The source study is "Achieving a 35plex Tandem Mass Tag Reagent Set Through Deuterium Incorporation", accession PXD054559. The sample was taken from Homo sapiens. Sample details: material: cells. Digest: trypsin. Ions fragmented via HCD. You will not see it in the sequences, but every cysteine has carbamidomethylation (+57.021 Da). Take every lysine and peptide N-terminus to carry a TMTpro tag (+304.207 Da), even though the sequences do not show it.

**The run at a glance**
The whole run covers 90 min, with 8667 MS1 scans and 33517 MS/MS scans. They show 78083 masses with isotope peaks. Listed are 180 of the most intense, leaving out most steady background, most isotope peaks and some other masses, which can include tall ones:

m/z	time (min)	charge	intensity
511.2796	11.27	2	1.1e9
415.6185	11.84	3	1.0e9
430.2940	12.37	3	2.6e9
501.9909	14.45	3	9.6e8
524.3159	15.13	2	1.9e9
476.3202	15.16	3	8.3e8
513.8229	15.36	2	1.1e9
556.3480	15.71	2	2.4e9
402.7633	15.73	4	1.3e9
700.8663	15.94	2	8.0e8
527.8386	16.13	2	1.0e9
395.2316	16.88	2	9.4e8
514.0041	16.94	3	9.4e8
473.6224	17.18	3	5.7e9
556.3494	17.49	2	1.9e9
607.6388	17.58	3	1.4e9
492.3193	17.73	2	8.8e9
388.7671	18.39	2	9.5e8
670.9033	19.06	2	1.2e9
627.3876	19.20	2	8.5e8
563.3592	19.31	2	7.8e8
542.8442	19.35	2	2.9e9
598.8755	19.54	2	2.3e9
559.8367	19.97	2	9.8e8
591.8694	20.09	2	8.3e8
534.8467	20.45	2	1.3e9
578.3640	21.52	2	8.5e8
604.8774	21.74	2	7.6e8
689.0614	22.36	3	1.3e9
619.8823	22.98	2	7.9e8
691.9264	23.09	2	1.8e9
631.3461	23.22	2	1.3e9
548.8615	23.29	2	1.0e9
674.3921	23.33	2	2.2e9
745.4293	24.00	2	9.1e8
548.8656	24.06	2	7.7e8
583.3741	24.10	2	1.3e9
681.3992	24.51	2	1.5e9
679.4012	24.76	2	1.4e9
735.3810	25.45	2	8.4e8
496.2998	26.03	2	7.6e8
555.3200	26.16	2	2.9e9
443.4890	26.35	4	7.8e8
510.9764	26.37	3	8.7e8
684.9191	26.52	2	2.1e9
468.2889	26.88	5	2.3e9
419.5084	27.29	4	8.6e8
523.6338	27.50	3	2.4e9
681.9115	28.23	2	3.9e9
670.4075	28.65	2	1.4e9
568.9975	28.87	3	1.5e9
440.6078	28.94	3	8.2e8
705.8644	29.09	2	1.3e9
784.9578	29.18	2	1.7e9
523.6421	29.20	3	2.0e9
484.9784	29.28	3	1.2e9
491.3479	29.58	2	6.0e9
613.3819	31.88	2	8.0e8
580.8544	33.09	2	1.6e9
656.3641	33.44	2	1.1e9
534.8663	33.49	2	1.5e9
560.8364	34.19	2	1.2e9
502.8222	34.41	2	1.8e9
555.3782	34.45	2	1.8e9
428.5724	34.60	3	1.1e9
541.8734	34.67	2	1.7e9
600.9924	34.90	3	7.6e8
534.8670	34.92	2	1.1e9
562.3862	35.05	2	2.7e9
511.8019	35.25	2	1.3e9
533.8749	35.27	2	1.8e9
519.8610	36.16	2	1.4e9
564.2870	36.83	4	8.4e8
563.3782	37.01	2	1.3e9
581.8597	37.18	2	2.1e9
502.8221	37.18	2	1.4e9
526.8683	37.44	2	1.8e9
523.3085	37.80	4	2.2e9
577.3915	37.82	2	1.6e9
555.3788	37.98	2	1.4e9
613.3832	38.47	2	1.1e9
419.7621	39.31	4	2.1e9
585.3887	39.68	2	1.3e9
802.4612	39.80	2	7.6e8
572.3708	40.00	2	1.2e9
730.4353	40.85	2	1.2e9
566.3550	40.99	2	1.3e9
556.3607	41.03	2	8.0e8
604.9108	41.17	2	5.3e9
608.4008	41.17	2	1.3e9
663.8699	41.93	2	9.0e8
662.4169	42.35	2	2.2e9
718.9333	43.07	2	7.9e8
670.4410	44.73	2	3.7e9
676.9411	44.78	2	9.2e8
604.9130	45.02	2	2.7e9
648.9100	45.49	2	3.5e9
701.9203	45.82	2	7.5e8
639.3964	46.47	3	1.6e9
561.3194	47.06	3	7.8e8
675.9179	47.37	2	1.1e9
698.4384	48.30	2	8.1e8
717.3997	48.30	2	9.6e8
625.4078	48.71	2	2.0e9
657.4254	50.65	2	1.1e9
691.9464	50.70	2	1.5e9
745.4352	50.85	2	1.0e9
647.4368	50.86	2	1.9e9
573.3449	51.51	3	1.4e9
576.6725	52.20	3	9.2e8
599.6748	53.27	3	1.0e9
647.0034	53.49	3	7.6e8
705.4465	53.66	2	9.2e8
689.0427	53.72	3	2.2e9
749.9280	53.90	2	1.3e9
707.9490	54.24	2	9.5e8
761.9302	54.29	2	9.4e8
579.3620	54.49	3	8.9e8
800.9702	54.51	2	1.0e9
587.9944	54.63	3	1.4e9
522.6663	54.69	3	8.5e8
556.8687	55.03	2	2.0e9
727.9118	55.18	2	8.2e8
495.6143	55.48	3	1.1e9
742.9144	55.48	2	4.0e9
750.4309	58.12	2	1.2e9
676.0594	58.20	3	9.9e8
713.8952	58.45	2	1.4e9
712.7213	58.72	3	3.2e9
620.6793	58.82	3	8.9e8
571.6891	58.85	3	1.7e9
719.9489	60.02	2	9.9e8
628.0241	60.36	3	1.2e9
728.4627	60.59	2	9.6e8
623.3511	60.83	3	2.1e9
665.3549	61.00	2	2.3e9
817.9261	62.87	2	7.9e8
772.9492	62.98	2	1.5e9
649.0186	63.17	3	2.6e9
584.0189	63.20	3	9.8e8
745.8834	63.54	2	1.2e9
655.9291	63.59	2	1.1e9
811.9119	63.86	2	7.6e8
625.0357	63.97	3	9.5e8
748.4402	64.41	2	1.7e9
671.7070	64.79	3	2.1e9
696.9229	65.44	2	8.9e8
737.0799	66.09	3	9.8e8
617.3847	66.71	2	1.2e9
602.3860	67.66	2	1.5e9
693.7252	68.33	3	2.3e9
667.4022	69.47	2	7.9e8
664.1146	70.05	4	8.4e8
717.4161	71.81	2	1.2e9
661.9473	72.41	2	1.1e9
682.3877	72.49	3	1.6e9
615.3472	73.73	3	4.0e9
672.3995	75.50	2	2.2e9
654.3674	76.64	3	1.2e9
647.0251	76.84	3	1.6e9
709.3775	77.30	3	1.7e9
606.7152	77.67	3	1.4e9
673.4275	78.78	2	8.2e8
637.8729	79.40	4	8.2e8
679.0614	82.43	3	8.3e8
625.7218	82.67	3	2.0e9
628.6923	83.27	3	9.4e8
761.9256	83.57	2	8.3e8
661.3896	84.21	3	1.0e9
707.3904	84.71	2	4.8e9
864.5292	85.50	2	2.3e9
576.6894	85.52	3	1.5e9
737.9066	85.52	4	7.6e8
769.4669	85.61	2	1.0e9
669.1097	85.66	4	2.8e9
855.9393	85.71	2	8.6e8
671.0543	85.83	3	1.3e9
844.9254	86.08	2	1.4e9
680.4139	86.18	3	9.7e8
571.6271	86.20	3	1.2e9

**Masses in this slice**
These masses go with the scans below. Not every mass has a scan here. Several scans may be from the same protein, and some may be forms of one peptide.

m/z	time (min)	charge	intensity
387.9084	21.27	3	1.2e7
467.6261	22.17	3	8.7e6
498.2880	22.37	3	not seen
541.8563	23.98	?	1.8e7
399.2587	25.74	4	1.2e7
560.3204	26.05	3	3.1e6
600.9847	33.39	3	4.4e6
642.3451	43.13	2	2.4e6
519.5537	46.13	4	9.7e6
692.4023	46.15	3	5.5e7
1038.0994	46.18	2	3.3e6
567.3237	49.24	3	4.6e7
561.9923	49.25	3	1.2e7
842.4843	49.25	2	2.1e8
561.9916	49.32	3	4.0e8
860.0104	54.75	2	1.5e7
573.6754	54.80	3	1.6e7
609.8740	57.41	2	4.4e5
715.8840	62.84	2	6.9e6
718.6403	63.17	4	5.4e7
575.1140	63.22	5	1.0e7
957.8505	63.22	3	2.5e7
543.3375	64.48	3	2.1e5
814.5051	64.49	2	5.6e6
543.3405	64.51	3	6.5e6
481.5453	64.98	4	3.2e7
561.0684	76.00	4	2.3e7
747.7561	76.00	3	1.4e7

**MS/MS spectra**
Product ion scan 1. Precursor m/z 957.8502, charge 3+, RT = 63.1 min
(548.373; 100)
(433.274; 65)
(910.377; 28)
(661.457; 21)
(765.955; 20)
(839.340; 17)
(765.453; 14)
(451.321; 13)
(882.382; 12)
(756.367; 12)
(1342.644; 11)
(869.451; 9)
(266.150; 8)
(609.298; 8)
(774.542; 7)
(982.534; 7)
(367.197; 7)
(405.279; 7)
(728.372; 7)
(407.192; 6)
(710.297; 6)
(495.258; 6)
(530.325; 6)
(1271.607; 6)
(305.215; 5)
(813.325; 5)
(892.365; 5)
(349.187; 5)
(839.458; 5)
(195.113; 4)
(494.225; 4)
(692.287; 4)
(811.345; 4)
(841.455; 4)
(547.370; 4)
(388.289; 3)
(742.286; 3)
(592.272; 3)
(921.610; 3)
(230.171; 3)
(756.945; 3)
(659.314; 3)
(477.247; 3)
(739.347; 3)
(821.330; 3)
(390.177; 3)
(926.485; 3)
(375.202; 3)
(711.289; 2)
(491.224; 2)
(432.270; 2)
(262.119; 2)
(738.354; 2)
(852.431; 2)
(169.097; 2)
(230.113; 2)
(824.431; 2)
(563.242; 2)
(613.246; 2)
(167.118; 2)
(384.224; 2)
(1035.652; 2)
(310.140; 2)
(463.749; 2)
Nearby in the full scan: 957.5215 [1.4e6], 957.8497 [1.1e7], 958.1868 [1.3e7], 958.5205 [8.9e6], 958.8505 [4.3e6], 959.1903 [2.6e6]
Putative IDs:
1. QPPPDSSEEAPPATQNFIIPK, 99%
Source protein: Isoform 1 of Serine/threonine-protein phosphatase 2A activator (PTPA, Q15257-2) (or a close relative)
Peak identities: 167.118 internal PP-28, 169.097 internal AP, 195.113 internal PP, 230.113 internal TQ, 262.119 internal NF, 266.150 internal APP, 305.215 tag ion, 310.140 internal PPD, 367.197 internal PPAT, 375.202 internal NFI, 390.177 internal QNF, 405.279 a1, 407.192 internal PPPD, 433.274 b1, 451.321 y1, 491.224 internal TQNF, 494.225 internal PPPDS, 495.258 internal PPATQ, 530.325 b2, 548.373 y2, 609.298 internal PPATQN, 613.246 internal PPDSSE, 659.314 internal PATQNF, 661.457 y3, 756.945 y11-17^2, 765.453 y11^2, 765.955 y11^2+i, 774.542 y4, 839.458 b5, 921.610 y5, 926.485 b6, 1035.652 y6, 1271.607 b9, 1342.644 b10

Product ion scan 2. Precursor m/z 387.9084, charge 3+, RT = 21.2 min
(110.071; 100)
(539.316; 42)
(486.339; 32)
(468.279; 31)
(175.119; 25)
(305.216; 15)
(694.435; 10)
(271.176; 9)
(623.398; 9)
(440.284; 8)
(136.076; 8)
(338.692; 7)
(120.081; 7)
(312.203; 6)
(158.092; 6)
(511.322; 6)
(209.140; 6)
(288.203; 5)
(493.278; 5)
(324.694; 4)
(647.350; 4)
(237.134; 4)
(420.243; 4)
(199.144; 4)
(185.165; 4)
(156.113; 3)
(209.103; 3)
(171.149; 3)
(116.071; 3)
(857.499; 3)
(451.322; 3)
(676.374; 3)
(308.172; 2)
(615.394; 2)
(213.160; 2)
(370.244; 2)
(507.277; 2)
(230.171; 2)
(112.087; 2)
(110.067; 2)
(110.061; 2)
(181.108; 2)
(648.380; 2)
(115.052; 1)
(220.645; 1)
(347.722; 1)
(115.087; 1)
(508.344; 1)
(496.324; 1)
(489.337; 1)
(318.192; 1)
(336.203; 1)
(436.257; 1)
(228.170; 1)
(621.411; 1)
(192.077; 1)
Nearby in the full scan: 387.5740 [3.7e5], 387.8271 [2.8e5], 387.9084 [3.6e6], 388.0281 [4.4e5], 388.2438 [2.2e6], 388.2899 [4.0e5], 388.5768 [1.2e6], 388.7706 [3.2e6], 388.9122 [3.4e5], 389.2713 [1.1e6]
Putative IDs:
1. YAHVVLR, 99%
Source protein: Small ribosomal subunit protein uS13 (RPS18, P62269)
Peak identities: 110.071 immonium H, 112.087 immonium R-17, 136.076 immonium Y, 158.092 y1-17, 171.149 internal VV-28, 175.119 y1, 181.108 internal AH-28, 185.165 internal VL-28, 199.144 internal VV, 209.103 internal AH, 209.140 internal HV-28, 213.160 internal VL, 237.134 internal HV, 271.176 y2-17, 288.203 y2, 305.216 tag ion, 308.172 internal AHV, 312.203 y5^2, 336.203 internal HVV, 338.692 b3^2, 347.722 y6^2, 370.244 y3-17, 440.284 a1, 468.279 b1, 486.339 y4, 511.322 a2, 539.316 b2, 623.398 y5, 648.380 a3, 676.374 b3, 694.435 y6

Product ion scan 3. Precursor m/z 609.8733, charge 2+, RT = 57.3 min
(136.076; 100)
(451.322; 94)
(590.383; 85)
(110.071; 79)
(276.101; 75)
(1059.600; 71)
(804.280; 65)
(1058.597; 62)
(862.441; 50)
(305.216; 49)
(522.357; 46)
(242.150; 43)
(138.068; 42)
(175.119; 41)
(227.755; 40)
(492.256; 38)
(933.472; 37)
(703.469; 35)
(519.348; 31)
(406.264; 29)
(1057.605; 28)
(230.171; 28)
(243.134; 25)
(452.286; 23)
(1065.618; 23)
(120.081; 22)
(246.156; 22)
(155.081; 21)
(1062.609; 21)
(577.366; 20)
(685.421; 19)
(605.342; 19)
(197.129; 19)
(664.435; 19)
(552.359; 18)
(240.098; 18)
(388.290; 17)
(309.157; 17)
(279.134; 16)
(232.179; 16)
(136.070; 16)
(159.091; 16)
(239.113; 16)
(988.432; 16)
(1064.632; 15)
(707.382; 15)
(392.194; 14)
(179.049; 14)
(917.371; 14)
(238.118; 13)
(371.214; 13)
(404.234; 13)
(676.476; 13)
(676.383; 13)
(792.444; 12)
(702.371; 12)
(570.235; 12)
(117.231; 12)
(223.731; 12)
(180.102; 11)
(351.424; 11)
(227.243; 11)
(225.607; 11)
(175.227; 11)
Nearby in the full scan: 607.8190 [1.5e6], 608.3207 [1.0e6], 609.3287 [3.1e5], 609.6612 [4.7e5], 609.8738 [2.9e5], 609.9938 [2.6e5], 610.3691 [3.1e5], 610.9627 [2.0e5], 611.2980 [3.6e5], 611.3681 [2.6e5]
Putative IDs: unknown

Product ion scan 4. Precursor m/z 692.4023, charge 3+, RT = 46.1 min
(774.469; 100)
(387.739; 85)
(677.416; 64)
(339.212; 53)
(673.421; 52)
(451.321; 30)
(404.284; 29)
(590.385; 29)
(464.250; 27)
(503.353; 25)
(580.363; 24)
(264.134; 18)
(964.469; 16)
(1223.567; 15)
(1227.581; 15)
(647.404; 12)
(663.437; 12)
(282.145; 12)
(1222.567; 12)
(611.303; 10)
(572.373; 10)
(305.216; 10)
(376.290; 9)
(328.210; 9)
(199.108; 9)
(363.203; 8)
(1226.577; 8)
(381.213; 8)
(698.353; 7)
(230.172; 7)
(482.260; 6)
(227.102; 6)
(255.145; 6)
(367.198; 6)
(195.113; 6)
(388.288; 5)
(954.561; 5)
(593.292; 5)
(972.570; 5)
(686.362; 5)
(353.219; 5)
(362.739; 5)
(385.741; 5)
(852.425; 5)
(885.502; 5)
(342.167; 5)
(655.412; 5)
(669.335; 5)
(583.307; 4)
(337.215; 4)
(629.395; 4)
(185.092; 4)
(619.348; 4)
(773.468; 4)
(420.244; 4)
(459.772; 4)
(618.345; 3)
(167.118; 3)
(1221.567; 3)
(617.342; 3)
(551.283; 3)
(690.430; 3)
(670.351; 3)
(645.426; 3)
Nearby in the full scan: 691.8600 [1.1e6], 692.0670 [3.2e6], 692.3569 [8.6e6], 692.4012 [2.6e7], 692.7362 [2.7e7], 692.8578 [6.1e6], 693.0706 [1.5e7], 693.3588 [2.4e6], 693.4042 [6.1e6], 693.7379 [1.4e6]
Putative IDs:
1. VVSTPPSVTEPPEK, 99%
Source protein: A-kinase anchor protein 1, mitochondrial (AKAP1, Q92667)
Peak identities: 167.118 internal PP-28, 185.092 internal PS, 195.113 internal PP, 199.108 internal TP, 227.102 internal EP, 264.134 internal PPS-18, 282.145 internal PPS, 305.216 tag ion, 339.212 y3^2, 376.290 a1, 381.213 internal PPSV, 387.739 y4^2, 404.284 b1, 451.321 y1, 482.260 internal PPSVT, 503.353 b2, 572.373 b3-18, 580.363 y2, 590.385 b3, 611.303 internal PPSVTE, 673.421 b4-18, 677.416 y3, 774.469 y4, 885.502 y5-18, 954.561 b7-18, 972.570 b7
Likely interfering peptide: DMFPGPYPR [z=2] - 551.283 b2, 686.362 y6, 698.353 b3, 852.425 b5, 964.469 y8

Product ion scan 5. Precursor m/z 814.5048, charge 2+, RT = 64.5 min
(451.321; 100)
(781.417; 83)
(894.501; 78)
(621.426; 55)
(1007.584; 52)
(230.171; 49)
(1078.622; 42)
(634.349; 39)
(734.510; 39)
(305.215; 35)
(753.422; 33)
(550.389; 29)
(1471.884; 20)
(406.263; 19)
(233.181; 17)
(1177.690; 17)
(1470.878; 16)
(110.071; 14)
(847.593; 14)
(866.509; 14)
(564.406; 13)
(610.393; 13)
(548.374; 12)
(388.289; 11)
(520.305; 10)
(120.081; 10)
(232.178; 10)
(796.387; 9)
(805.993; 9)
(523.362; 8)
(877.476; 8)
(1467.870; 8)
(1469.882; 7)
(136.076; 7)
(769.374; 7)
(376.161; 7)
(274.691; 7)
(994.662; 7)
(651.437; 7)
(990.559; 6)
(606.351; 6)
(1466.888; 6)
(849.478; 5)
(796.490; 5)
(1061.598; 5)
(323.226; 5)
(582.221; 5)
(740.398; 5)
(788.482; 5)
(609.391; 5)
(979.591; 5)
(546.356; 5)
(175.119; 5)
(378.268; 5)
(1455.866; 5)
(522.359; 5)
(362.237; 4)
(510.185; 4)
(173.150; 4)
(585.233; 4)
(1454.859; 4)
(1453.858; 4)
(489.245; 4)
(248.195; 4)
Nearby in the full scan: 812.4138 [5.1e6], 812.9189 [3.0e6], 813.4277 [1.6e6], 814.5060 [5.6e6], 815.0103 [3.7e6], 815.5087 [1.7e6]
Putative IDs:
1. TNNFIIAVK, 99%
Source protein: Glutathione hydrolase 7 (GGT7, Q9UJ14)
Peak identities: 120.081 immonium F, 305.215 tag ion, 376.161 internal NNF, 378.268 a1, 406.263 b1, 451.321 y1, 489.245 internal NNFI, 520.305 b2, 550.389 y2, 606.351 a3, 621.426 y3, 634.349 b3, 734.510 y4, 753.422 a4, 781.417 b4, 805.993 precursor-17^2, 847.593 y5, 866.509 a5, 877.476 b5-17, 894.501 b5, 979.591 a6, 990.559 b6-17, 994.662 y6, 1007.584 b6, 1061.598 b7-17, 1078.622 b7, 1177.690 b8

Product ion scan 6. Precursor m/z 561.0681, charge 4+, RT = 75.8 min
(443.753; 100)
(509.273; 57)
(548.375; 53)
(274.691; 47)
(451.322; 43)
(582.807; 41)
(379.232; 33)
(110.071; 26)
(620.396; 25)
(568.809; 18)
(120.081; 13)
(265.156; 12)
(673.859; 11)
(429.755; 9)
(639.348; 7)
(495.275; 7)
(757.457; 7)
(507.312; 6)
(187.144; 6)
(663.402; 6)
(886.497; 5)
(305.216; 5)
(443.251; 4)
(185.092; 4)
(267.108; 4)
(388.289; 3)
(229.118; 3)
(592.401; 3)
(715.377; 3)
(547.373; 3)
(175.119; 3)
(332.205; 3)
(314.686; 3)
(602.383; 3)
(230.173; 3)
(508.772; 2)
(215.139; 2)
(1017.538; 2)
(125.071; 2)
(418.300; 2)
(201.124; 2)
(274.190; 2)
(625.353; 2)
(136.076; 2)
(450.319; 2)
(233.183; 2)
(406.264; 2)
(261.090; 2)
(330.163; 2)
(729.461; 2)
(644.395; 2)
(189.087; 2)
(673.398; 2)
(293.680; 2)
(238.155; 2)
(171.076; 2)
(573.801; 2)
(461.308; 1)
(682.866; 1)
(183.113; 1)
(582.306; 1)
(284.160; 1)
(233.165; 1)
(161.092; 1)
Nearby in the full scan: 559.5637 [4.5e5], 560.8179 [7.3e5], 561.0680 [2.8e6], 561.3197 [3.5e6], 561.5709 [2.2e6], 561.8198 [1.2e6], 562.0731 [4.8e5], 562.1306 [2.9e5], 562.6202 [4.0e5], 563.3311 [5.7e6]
Putative IDs:
1. TTIHEMFLSTLDPK, 99%
Source protein: Acyl-coenzyme A thioesterase 9, mitochondrial (ACOT9, Q9Y305)
Peak identities: 110.071 immonium H, 120.081 immonium F, 161.092 internal ST-28, 171.076 internal ST-18, 183.113 internal LS-18, 187.144 internal TI-28, 189.087 internal ST, 201.124 internal LS, 215.139 internal TI, 229.118 internal LD, 261.090 internal EM, 267.108 internal HE, 274.691 y2^2, 305.216 tag ion, 332.205 y3^2, 379.232 b4^2, 406.264 b1, 443.753 b5^2, 451.322 y1, 507.312 b2, 509.273 b6^2, 548.375 y2, 573.801 b7-18^2, 582.807 b7^2, 592.401 a3, 602.383 b3-18, 620.396 b3, 639.348 b8^2, 663.402 y3, 673.859 b9-18^2, 682.866 b9^2, 729.461 a4, 757.457 b4, 886.497 b5, 1017.538 b6

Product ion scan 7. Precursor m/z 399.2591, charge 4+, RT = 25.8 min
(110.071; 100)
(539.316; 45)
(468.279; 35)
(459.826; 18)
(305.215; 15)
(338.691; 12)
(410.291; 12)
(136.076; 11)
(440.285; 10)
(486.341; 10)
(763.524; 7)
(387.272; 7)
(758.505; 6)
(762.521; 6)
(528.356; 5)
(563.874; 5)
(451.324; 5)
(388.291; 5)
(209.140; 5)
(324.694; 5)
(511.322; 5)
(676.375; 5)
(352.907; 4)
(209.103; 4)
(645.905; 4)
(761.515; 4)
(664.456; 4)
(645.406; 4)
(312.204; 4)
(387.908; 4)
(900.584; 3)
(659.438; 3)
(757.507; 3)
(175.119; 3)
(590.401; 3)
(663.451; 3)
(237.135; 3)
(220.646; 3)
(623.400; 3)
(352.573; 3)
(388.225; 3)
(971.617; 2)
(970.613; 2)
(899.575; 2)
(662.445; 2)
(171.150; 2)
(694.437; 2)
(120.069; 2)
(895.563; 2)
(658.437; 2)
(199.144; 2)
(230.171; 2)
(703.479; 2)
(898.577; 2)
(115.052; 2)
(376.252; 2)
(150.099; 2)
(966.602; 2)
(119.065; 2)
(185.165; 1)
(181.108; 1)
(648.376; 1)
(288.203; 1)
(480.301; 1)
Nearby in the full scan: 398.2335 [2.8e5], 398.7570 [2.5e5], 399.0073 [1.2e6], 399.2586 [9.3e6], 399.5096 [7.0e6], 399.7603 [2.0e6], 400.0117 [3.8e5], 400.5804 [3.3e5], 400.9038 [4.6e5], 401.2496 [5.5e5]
Against scan 2, the neutral mass is about 432.30 Da heavier. Shared peaks include scan 2's b1, b2, b3 and b3^2. Moved by the same mass, divided by the ion's charge: scan 2's y5^2 to 528.356 (y6^2 here), y6^2 to 563.874 (y7^2 here).
Putative IDs:
1. YAHVVLRK, 95%
Source protein: Small ribosomal subunit protein uS13 (RPS18, P62269)
Peak identities: 110.071 immonium H, 136.076 immonium Y, 171.150 internal VV-28, 181.108 internal AH-28, 199.144 internal VV, 209.103 internal AH, 209.140 internal HV-28, 237.135 internal HV, 305.215 tag ion, 338.691 b3^2, 352.573 y6^3, 376.252 y7^3, 388.225 b4^2, 410.291 y4^2, 440.285 a1, 451.324 y1, 459.826 y5^2, 468.279 b1, 511.322 a2, 528.356 y6^2, 539.316 b2, 563.874 y7^2, 590.401 y2-17, 648.376 a3, 676.375 b3, 703.479 y3-17

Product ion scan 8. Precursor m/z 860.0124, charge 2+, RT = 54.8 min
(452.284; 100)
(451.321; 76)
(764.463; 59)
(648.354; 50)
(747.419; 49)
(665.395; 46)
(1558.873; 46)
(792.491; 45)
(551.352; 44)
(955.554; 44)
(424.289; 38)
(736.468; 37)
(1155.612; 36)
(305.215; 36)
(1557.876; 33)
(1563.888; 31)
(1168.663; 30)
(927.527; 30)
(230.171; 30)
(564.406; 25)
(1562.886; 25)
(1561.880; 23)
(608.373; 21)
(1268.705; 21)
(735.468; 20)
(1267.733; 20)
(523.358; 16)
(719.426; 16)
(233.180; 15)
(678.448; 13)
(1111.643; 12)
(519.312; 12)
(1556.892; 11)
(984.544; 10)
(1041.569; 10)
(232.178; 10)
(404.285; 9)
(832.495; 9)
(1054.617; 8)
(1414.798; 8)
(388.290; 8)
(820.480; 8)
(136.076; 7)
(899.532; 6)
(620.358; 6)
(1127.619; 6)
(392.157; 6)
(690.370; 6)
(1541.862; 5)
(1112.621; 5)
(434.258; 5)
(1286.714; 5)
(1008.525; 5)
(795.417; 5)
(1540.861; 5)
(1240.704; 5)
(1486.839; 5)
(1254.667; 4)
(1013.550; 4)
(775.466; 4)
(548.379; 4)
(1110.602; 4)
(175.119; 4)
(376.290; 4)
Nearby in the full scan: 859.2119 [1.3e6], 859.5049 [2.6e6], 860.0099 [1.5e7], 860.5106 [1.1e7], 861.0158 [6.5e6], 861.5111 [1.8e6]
Putative IDs:
1. FVGGVYGGNIK, 99%
Source protein: Pre-mRNA-splicing factor 38A (PRPF38A, Q8NAV1)
Peak identities: 136.076 immonium Y, 305.215 tag ion, 392.157 internal YGGN, 424.289 a1, 451.321 y1, 452.284 b1, 523.358 a2, 551.352 b2, 564.406 y2, 608.373 b3, 665.395 b4, 678.448 y3, 735.468 y4, 736.468 a5, 764.463 b5, 775.466 y5-17, 792.491 y5, 899.532 a6, 927.527 b6, 955.554 y6, 984.544 b7, 1041.569 b8, 1054.617 y7, 1111.643 y8, 1127.619 a9, 1155.612 b9, 1168.663 y9, 1240.704 a10, 1267.733 y10, 1268.705 b10

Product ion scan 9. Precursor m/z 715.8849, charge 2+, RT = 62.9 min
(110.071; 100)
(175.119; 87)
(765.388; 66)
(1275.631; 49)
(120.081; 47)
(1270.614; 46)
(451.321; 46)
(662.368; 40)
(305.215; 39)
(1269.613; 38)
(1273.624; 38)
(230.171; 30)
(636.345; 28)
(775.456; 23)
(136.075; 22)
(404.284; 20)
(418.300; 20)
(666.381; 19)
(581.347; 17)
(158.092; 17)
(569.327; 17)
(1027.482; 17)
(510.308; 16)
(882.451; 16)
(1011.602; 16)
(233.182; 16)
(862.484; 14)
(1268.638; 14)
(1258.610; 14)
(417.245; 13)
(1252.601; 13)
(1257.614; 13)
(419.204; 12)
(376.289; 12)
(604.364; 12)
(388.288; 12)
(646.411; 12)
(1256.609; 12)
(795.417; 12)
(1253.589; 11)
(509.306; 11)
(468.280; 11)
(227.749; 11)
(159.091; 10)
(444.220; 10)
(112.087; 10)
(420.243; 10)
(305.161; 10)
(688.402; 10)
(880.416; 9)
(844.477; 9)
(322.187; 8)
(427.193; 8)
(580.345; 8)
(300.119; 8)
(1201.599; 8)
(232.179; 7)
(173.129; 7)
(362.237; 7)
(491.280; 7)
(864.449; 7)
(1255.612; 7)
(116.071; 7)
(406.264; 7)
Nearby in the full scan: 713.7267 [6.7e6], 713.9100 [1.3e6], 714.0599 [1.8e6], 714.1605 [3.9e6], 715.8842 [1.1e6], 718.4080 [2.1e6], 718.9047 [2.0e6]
Putative IDs:
1. VFDESLNFR, 99%
Source protein: Centrosomal protein of 170 kDa (CEP170, Q5SW79)
Peak identities: 112.087 immonium R-17, 120.081 immonium F, 158.092 y1-17, 175.119 y1, 305.161 y2-17, 305.215 tag ion, 322.187 y2, 376.289 a1, 404.284 b1, 419.204 y3-17, 636.345 y5, 666.381 b3, 765.388 y6, 795.417 b4, 864.449 b5-18, 880.416 y7, 882.451 b5, 1027.482 y8

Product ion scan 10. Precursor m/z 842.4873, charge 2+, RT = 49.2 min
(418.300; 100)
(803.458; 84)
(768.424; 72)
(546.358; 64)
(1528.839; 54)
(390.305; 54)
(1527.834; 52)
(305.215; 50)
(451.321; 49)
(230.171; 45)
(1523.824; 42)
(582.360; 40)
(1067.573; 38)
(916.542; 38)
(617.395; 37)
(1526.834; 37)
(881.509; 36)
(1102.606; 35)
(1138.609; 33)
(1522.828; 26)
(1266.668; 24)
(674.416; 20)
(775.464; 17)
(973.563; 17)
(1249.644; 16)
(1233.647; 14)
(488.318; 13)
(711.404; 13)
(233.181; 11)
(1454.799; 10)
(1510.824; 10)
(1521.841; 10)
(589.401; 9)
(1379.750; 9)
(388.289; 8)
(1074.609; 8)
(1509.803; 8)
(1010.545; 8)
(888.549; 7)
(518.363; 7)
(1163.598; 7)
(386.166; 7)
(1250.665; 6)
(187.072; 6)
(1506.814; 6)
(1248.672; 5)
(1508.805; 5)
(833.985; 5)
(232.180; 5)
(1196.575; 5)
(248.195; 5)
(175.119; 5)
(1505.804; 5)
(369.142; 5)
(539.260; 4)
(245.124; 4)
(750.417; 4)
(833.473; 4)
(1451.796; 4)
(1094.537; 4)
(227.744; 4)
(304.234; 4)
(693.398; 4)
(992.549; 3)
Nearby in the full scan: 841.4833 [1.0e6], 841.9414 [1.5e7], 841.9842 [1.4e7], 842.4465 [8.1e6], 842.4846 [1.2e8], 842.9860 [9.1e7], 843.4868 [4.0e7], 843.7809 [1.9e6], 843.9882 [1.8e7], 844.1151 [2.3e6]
Putative IDs:
1. IQAGEIGEMK, 99%
Source protein: Y-box-binding protein 3 (YBX3, P16989)
Peak identities: 187.072 internal GE, 305.215 tag ion, 386.166 internal QAGE, 390.305 a1, 418.300 b1, 451.321 y1, 518.363 a2, 546.358 b2, 582.360 y2, 589.401 a3, 617.395 b3, 674.416 b4, 693.398 y3-18, 711.404 y3, 750.417 y4-18, 768.424 y4, 775.464 a5, 803.458 b5, 833.473 precursor-18^2, 881.509 y5, 888.549 a6, 916.542 b6, 973.563 b7, 992.549 y6-18, 1010.545 y6, 1067.573 y7, 1074.609 a8, 1102.606 b8, 1138.609 y8, 1233.647 b9, 1249.644 y9-17, 1266.668 y9

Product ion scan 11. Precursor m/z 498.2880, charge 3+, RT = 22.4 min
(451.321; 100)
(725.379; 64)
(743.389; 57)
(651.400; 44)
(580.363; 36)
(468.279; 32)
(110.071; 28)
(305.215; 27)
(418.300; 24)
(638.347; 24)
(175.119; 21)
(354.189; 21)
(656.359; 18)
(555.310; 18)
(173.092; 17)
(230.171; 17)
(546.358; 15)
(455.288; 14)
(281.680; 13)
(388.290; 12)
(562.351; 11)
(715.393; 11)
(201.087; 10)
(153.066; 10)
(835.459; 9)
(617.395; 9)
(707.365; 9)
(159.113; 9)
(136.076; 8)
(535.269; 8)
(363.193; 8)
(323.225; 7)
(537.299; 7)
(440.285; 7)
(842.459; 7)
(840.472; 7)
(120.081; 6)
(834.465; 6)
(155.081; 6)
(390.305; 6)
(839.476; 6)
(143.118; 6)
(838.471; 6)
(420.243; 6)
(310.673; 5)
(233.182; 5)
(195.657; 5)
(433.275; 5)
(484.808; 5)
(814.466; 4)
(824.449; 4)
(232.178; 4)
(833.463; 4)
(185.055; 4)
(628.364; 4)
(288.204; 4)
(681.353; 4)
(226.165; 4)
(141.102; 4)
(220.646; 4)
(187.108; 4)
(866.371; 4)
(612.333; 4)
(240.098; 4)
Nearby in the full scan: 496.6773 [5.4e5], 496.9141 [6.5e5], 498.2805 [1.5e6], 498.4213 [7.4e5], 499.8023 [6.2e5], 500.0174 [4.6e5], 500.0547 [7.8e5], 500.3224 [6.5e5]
Putative IDs:
1. YSTSVAEK, 99%
Source protein: Rab11 family-interacting protein 2 (RAB11FIP2, Q7L804)
Peak identities: 136.076 immonium Y, 159.113 internal SV-28, 173.092 internal AE-28, 187.108 internal SV, 201.087 internal AE, 226.165 y1^2, 281.680 y2-18^2, 305.215 tag ion, 440.285 a1, 451.321 y1, 468.279 b1, 537.299 b2-18, 555.310 b2, 562.351 y2-18, 580.363 y2, 628.364 a3, 638.347 b3-18, 651.400 y3, 656.359 b3, 715.393 a4, 725.379 b4-18, 743.389 b4, 814.466 a5, 824.449 b5-18, 842.459 b5

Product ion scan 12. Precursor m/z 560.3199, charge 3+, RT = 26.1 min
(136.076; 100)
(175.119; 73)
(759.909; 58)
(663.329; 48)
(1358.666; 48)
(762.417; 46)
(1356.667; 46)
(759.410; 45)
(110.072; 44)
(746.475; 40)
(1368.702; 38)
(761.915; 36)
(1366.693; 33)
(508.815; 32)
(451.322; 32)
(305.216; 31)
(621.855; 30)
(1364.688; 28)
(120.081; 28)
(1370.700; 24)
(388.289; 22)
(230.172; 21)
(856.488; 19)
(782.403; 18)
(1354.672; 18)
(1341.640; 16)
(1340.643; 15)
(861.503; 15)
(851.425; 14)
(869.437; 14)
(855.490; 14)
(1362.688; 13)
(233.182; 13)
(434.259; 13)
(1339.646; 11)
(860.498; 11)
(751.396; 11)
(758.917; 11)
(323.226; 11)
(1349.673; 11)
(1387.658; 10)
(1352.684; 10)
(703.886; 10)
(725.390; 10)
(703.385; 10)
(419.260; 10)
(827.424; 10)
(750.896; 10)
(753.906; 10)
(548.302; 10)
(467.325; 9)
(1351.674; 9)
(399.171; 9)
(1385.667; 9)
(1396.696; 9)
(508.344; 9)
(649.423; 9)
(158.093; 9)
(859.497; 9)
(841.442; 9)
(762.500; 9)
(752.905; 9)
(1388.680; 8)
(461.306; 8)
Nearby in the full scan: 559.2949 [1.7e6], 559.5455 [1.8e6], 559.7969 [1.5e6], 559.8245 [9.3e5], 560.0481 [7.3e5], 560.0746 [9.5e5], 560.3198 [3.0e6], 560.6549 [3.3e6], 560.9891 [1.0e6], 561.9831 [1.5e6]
Putative IDs:
1. NEDFKYVR, 99%
Source protein: Pre-mRNA-splicing factor 38A (PRPF38A, Q8NAV1)
Peak identities: 120.081 immonium F, 136.076 immonium Y, 158.093 y1-17, 175.119 y1, 305.216 tag ion, 419.260 b1, 508.815 y5^2, 548.302 b2, 621.855 b5^2, 663.329 b3, 703.385 b6^2, 703.886 b6^2+i

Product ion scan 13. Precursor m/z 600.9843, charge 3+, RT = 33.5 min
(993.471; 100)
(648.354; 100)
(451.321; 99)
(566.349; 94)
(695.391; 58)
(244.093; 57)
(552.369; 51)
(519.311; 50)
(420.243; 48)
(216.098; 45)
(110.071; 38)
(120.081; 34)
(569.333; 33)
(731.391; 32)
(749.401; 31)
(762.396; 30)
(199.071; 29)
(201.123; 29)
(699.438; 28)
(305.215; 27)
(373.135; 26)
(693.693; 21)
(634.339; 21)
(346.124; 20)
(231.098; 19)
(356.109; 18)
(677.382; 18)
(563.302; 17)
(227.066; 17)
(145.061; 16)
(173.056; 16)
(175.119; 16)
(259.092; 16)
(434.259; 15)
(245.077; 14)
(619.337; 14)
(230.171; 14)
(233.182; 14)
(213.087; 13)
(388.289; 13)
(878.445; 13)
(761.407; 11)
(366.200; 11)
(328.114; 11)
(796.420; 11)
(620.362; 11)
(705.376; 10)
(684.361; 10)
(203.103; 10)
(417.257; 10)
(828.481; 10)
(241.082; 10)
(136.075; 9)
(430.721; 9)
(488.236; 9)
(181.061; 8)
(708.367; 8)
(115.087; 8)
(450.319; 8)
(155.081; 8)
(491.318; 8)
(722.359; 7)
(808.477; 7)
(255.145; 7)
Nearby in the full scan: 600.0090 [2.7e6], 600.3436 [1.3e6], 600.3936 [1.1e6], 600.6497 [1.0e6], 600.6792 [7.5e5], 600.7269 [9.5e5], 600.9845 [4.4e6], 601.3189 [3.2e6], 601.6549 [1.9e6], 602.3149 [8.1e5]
Putative IDs:
1. DVETEDLEDK, 99%
Source protein: Antiviral innate immune response receptor RIG-I (RIGI, O95786)
Peak identities: 203.103 internal ET-28, 213.087 internal ET-18, 227.066 internal ED-18, 231.098 internal ET, 245.077 internal ED, 305.215 tag ion, 328.114 internal TED-18, 346.124 internal TED, 420.243 b1, 451.321 y1, 491.318 a2, 519.311 b2, 566.349 y2, 620.362 a3, 648.354 b3, 677.382 y3-18, 695.391 y3, 731.391 b4-18, 749.401 b4, 808.477 y4, 878.445 b5, 993.471 b6

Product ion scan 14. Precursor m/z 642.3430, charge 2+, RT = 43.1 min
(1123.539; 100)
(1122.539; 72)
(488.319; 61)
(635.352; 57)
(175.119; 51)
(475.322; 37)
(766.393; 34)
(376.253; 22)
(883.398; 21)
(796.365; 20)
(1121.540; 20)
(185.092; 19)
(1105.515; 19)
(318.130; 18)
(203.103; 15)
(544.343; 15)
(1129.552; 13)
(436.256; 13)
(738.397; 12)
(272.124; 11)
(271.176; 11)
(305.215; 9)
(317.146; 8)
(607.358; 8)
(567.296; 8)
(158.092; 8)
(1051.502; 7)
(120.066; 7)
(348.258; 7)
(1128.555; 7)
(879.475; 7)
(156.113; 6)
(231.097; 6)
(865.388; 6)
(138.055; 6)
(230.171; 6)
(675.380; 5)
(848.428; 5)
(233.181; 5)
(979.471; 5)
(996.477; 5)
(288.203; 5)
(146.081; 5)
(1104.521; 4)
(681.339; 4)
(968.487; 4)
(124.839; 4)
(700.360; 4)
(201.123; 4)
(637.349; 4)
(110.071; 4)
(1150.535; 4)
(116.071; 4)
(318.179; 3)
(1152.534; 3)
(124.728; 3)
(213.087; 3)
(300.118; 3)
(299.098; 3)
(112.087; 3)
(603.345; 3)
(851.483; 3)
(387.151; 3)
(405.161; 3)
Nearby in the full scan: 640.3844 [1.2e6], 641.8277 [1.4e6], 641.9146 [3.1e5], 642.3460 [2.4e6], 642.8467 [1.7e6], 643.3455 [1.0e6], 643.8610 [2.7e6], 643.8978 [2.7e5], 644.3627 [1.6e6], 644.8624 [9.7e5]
Putative IDs:
1. MMNDSILR, 99%
Source protein: Antiviral innate immune response receptor RIG-I (RIGI, O95786)
Peak identities: 112.087 immonium R-17, 158.092 y1-17, 175.119 y1, 271.176 y2-17, 288.203 y2, 305.215 tag ion, 436.256 b1, 488.319 y4, 567.296 b2, 603.345 y5, 681.339 b3, 700.360 y6-17, 796.365 b4, 848.428 y7, 865.388 b5-18, 883.398 b5, 968.487 a6, 996.477 b6

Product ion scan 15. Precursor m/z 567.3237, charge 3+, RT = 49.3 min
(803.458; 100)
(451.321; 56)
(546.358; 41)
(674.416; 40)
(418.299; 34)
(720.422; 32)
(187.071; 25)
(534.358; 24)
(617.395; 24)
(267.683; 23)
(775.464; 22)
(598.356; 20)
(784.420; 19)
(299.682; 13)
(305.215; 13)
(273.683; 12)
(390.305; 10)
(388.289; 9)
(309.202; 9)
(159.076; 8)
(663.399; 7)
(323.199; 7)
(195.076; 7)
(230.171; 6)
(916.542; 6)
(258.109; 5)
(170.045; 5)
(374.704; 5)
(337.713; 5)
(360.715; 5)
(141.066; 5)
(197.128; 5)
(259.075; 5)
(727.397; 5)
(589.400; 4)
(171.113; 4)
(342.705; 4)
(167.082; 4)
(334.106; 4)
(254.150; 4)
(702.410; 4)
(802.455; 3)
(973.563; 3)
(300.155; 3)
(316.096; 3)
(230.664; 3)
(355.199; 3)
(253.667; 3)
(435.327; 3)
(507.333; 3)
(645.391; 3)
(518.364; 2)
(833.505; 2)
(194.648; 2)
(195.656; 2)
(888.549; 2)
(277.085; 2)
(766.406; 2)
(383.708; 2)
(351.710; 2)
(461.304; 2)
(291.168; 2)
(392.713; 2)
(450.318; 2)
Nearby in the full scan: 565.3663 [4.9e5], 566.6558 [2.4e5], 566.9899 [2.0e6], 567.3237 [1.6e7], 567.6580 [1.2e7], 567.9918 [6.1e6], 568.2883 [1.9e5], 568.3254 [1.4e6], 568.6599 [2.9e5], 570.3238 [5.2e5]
Compared with scan 10, the neutral mass is about 15.99 Da heavier. The peaks in common include that scan's b1, b2, b3, b4, b5, b6, b7 and y1. Moved by the same mass: that scan's y2 to 598.356, y3 to 727.397, y4 to 784.420.
Putative IDs:
1. IQAGEIGEM[Oxidation]K, 99%
Source protein: Y-box-binding protein 3 (YBX3, P16989)
Peak identities: 159.076 internal GE-28, 171.113 internal IG, 187.071 internal GE, 258.109 internal AGE, 259.075 internal EM[Oxidation]-18, 267.683 y2-64^2, 277.085 internal EM[Oxidation], 291.168 y2-17^2, 299.682 y2^2, 300.155 internal GEI, 305.215 tag ion, 316.096 internal GEM[Oxidation]-18, 334.106 internal GEM[Oxidation], 355.199 y3-18^2, 360.715 y4-64^2, 383.708 y4-18^2, 390.305 a1, 392.713 y4^2, 418.299 b1, 451.321 y1, 518.364 a2, 534.358 y2-64, 546.358 b2, 589.400 a3, 598.356 y2, 617.395 b3, 663.399 y3-64, 674.416 b4, 720.422 y4-64, 727.397 y3, 766.406 y4-18, 775.464 a5, 784.420 y4, 803.458 b5, 833.505 y5-64, 888.549 a6, 916.542 b6, 973.563 b7

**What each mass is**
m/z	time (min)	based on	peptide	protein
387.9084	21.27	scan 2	YAHVVLR	RPS18
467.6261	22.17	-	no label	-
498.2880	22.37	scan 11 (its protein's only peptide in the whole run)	YSTSVAEK	RAB11FIP2 (rests on one peptide)
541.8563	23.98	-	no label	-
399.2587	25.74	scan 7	YAHVVLRK	RPS18
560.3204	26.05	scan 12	NEDFKYVR	PRPF38A
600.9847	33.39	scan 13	DVETEDLEDK	RIGI
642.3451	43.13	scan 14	MMNDSILR	RIGI
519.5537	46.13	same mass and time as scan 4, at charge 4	VVSTPPSVTEPPEK	AKAP1
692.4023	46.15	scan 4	VVSTPPSVTEPPEK	AKAP1
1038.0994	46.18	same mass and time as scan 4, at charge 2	VVSTPPSVTEPPEK	AKAP1
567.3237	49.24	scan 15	IQAGEIGEM[Oxidation]K	YBX3
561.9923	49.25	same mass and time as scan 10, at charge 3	IQAGEIGEMK	YBX3
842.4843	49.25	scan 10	IQAGEIGEMK	YBX3
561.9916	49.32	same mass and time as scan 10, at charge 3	IQAGEIGEMK	YBX3
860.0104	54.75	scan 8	FVGGVYGGNIK	PRPF38A
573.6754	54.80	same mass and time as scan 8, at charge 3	FVGGVYGGNIK	PRPF38A
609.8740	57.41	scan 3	no label	-
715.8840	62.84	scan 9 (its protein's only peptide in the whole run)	VFDESLNFR	CEP170 (rests on one peptide)
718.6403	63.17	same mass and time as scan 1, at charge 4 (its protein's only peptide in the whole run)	QPPPDSSEEAPPATQNFIIPK	PTPA (or a close relative) (rests on one peptide)
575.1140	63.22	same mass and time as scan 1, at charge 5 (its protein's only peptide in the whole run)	QPPPDSSEEAPPATQNFIIPK	PTPA (or a close relative) (rests on one peptide)
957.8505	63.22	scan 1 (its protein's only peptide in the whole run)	QPPPDSSEEAPPATQNFIIPK	PTPA (or a close relative) (rests on one peptide)
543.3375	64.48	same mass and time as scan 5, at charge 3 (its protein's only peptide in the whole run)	TNNFIIAVK	GGT7 (rests on one peptide)
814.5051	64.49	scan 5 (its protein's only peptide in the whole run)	TNNFIIAVK	GGT7 (rests on one peptide)
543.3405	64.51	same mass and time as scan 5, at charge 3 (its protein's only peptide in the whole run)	TNNFIIAVK	GGT7 (rests on one peptide)
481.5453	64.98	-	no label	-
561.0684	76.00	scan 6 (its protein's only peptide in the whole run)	TTIHEMFLSTLDPK	ACOT9 (rests on one peptide)
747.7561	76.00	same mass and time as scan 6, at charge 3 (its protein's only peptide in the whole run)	TTIHEMFLSTLDPK	ACOT9 (rests on one peptide)

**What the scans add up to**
- Scans 2 and 7: 2 peptides of Small ribosomal subunit protein uS13 (RPS18, P62269). These scans cover residues 40-47 of its 152 residues.
- Scans 8 and 12: 2 peptides of Pre-mRNA-splicing factor 38A (PRPF38A, Q8NAV1). These scans cover residues 56-66 and 93-100 of its 312 residues.
- Scans 13 and 14: 2 peptides of Antiviral innate immune response receptor RIG-I (RIGI, O95786). These scans cover residues 194-203 and 760-767 of its 925 residues.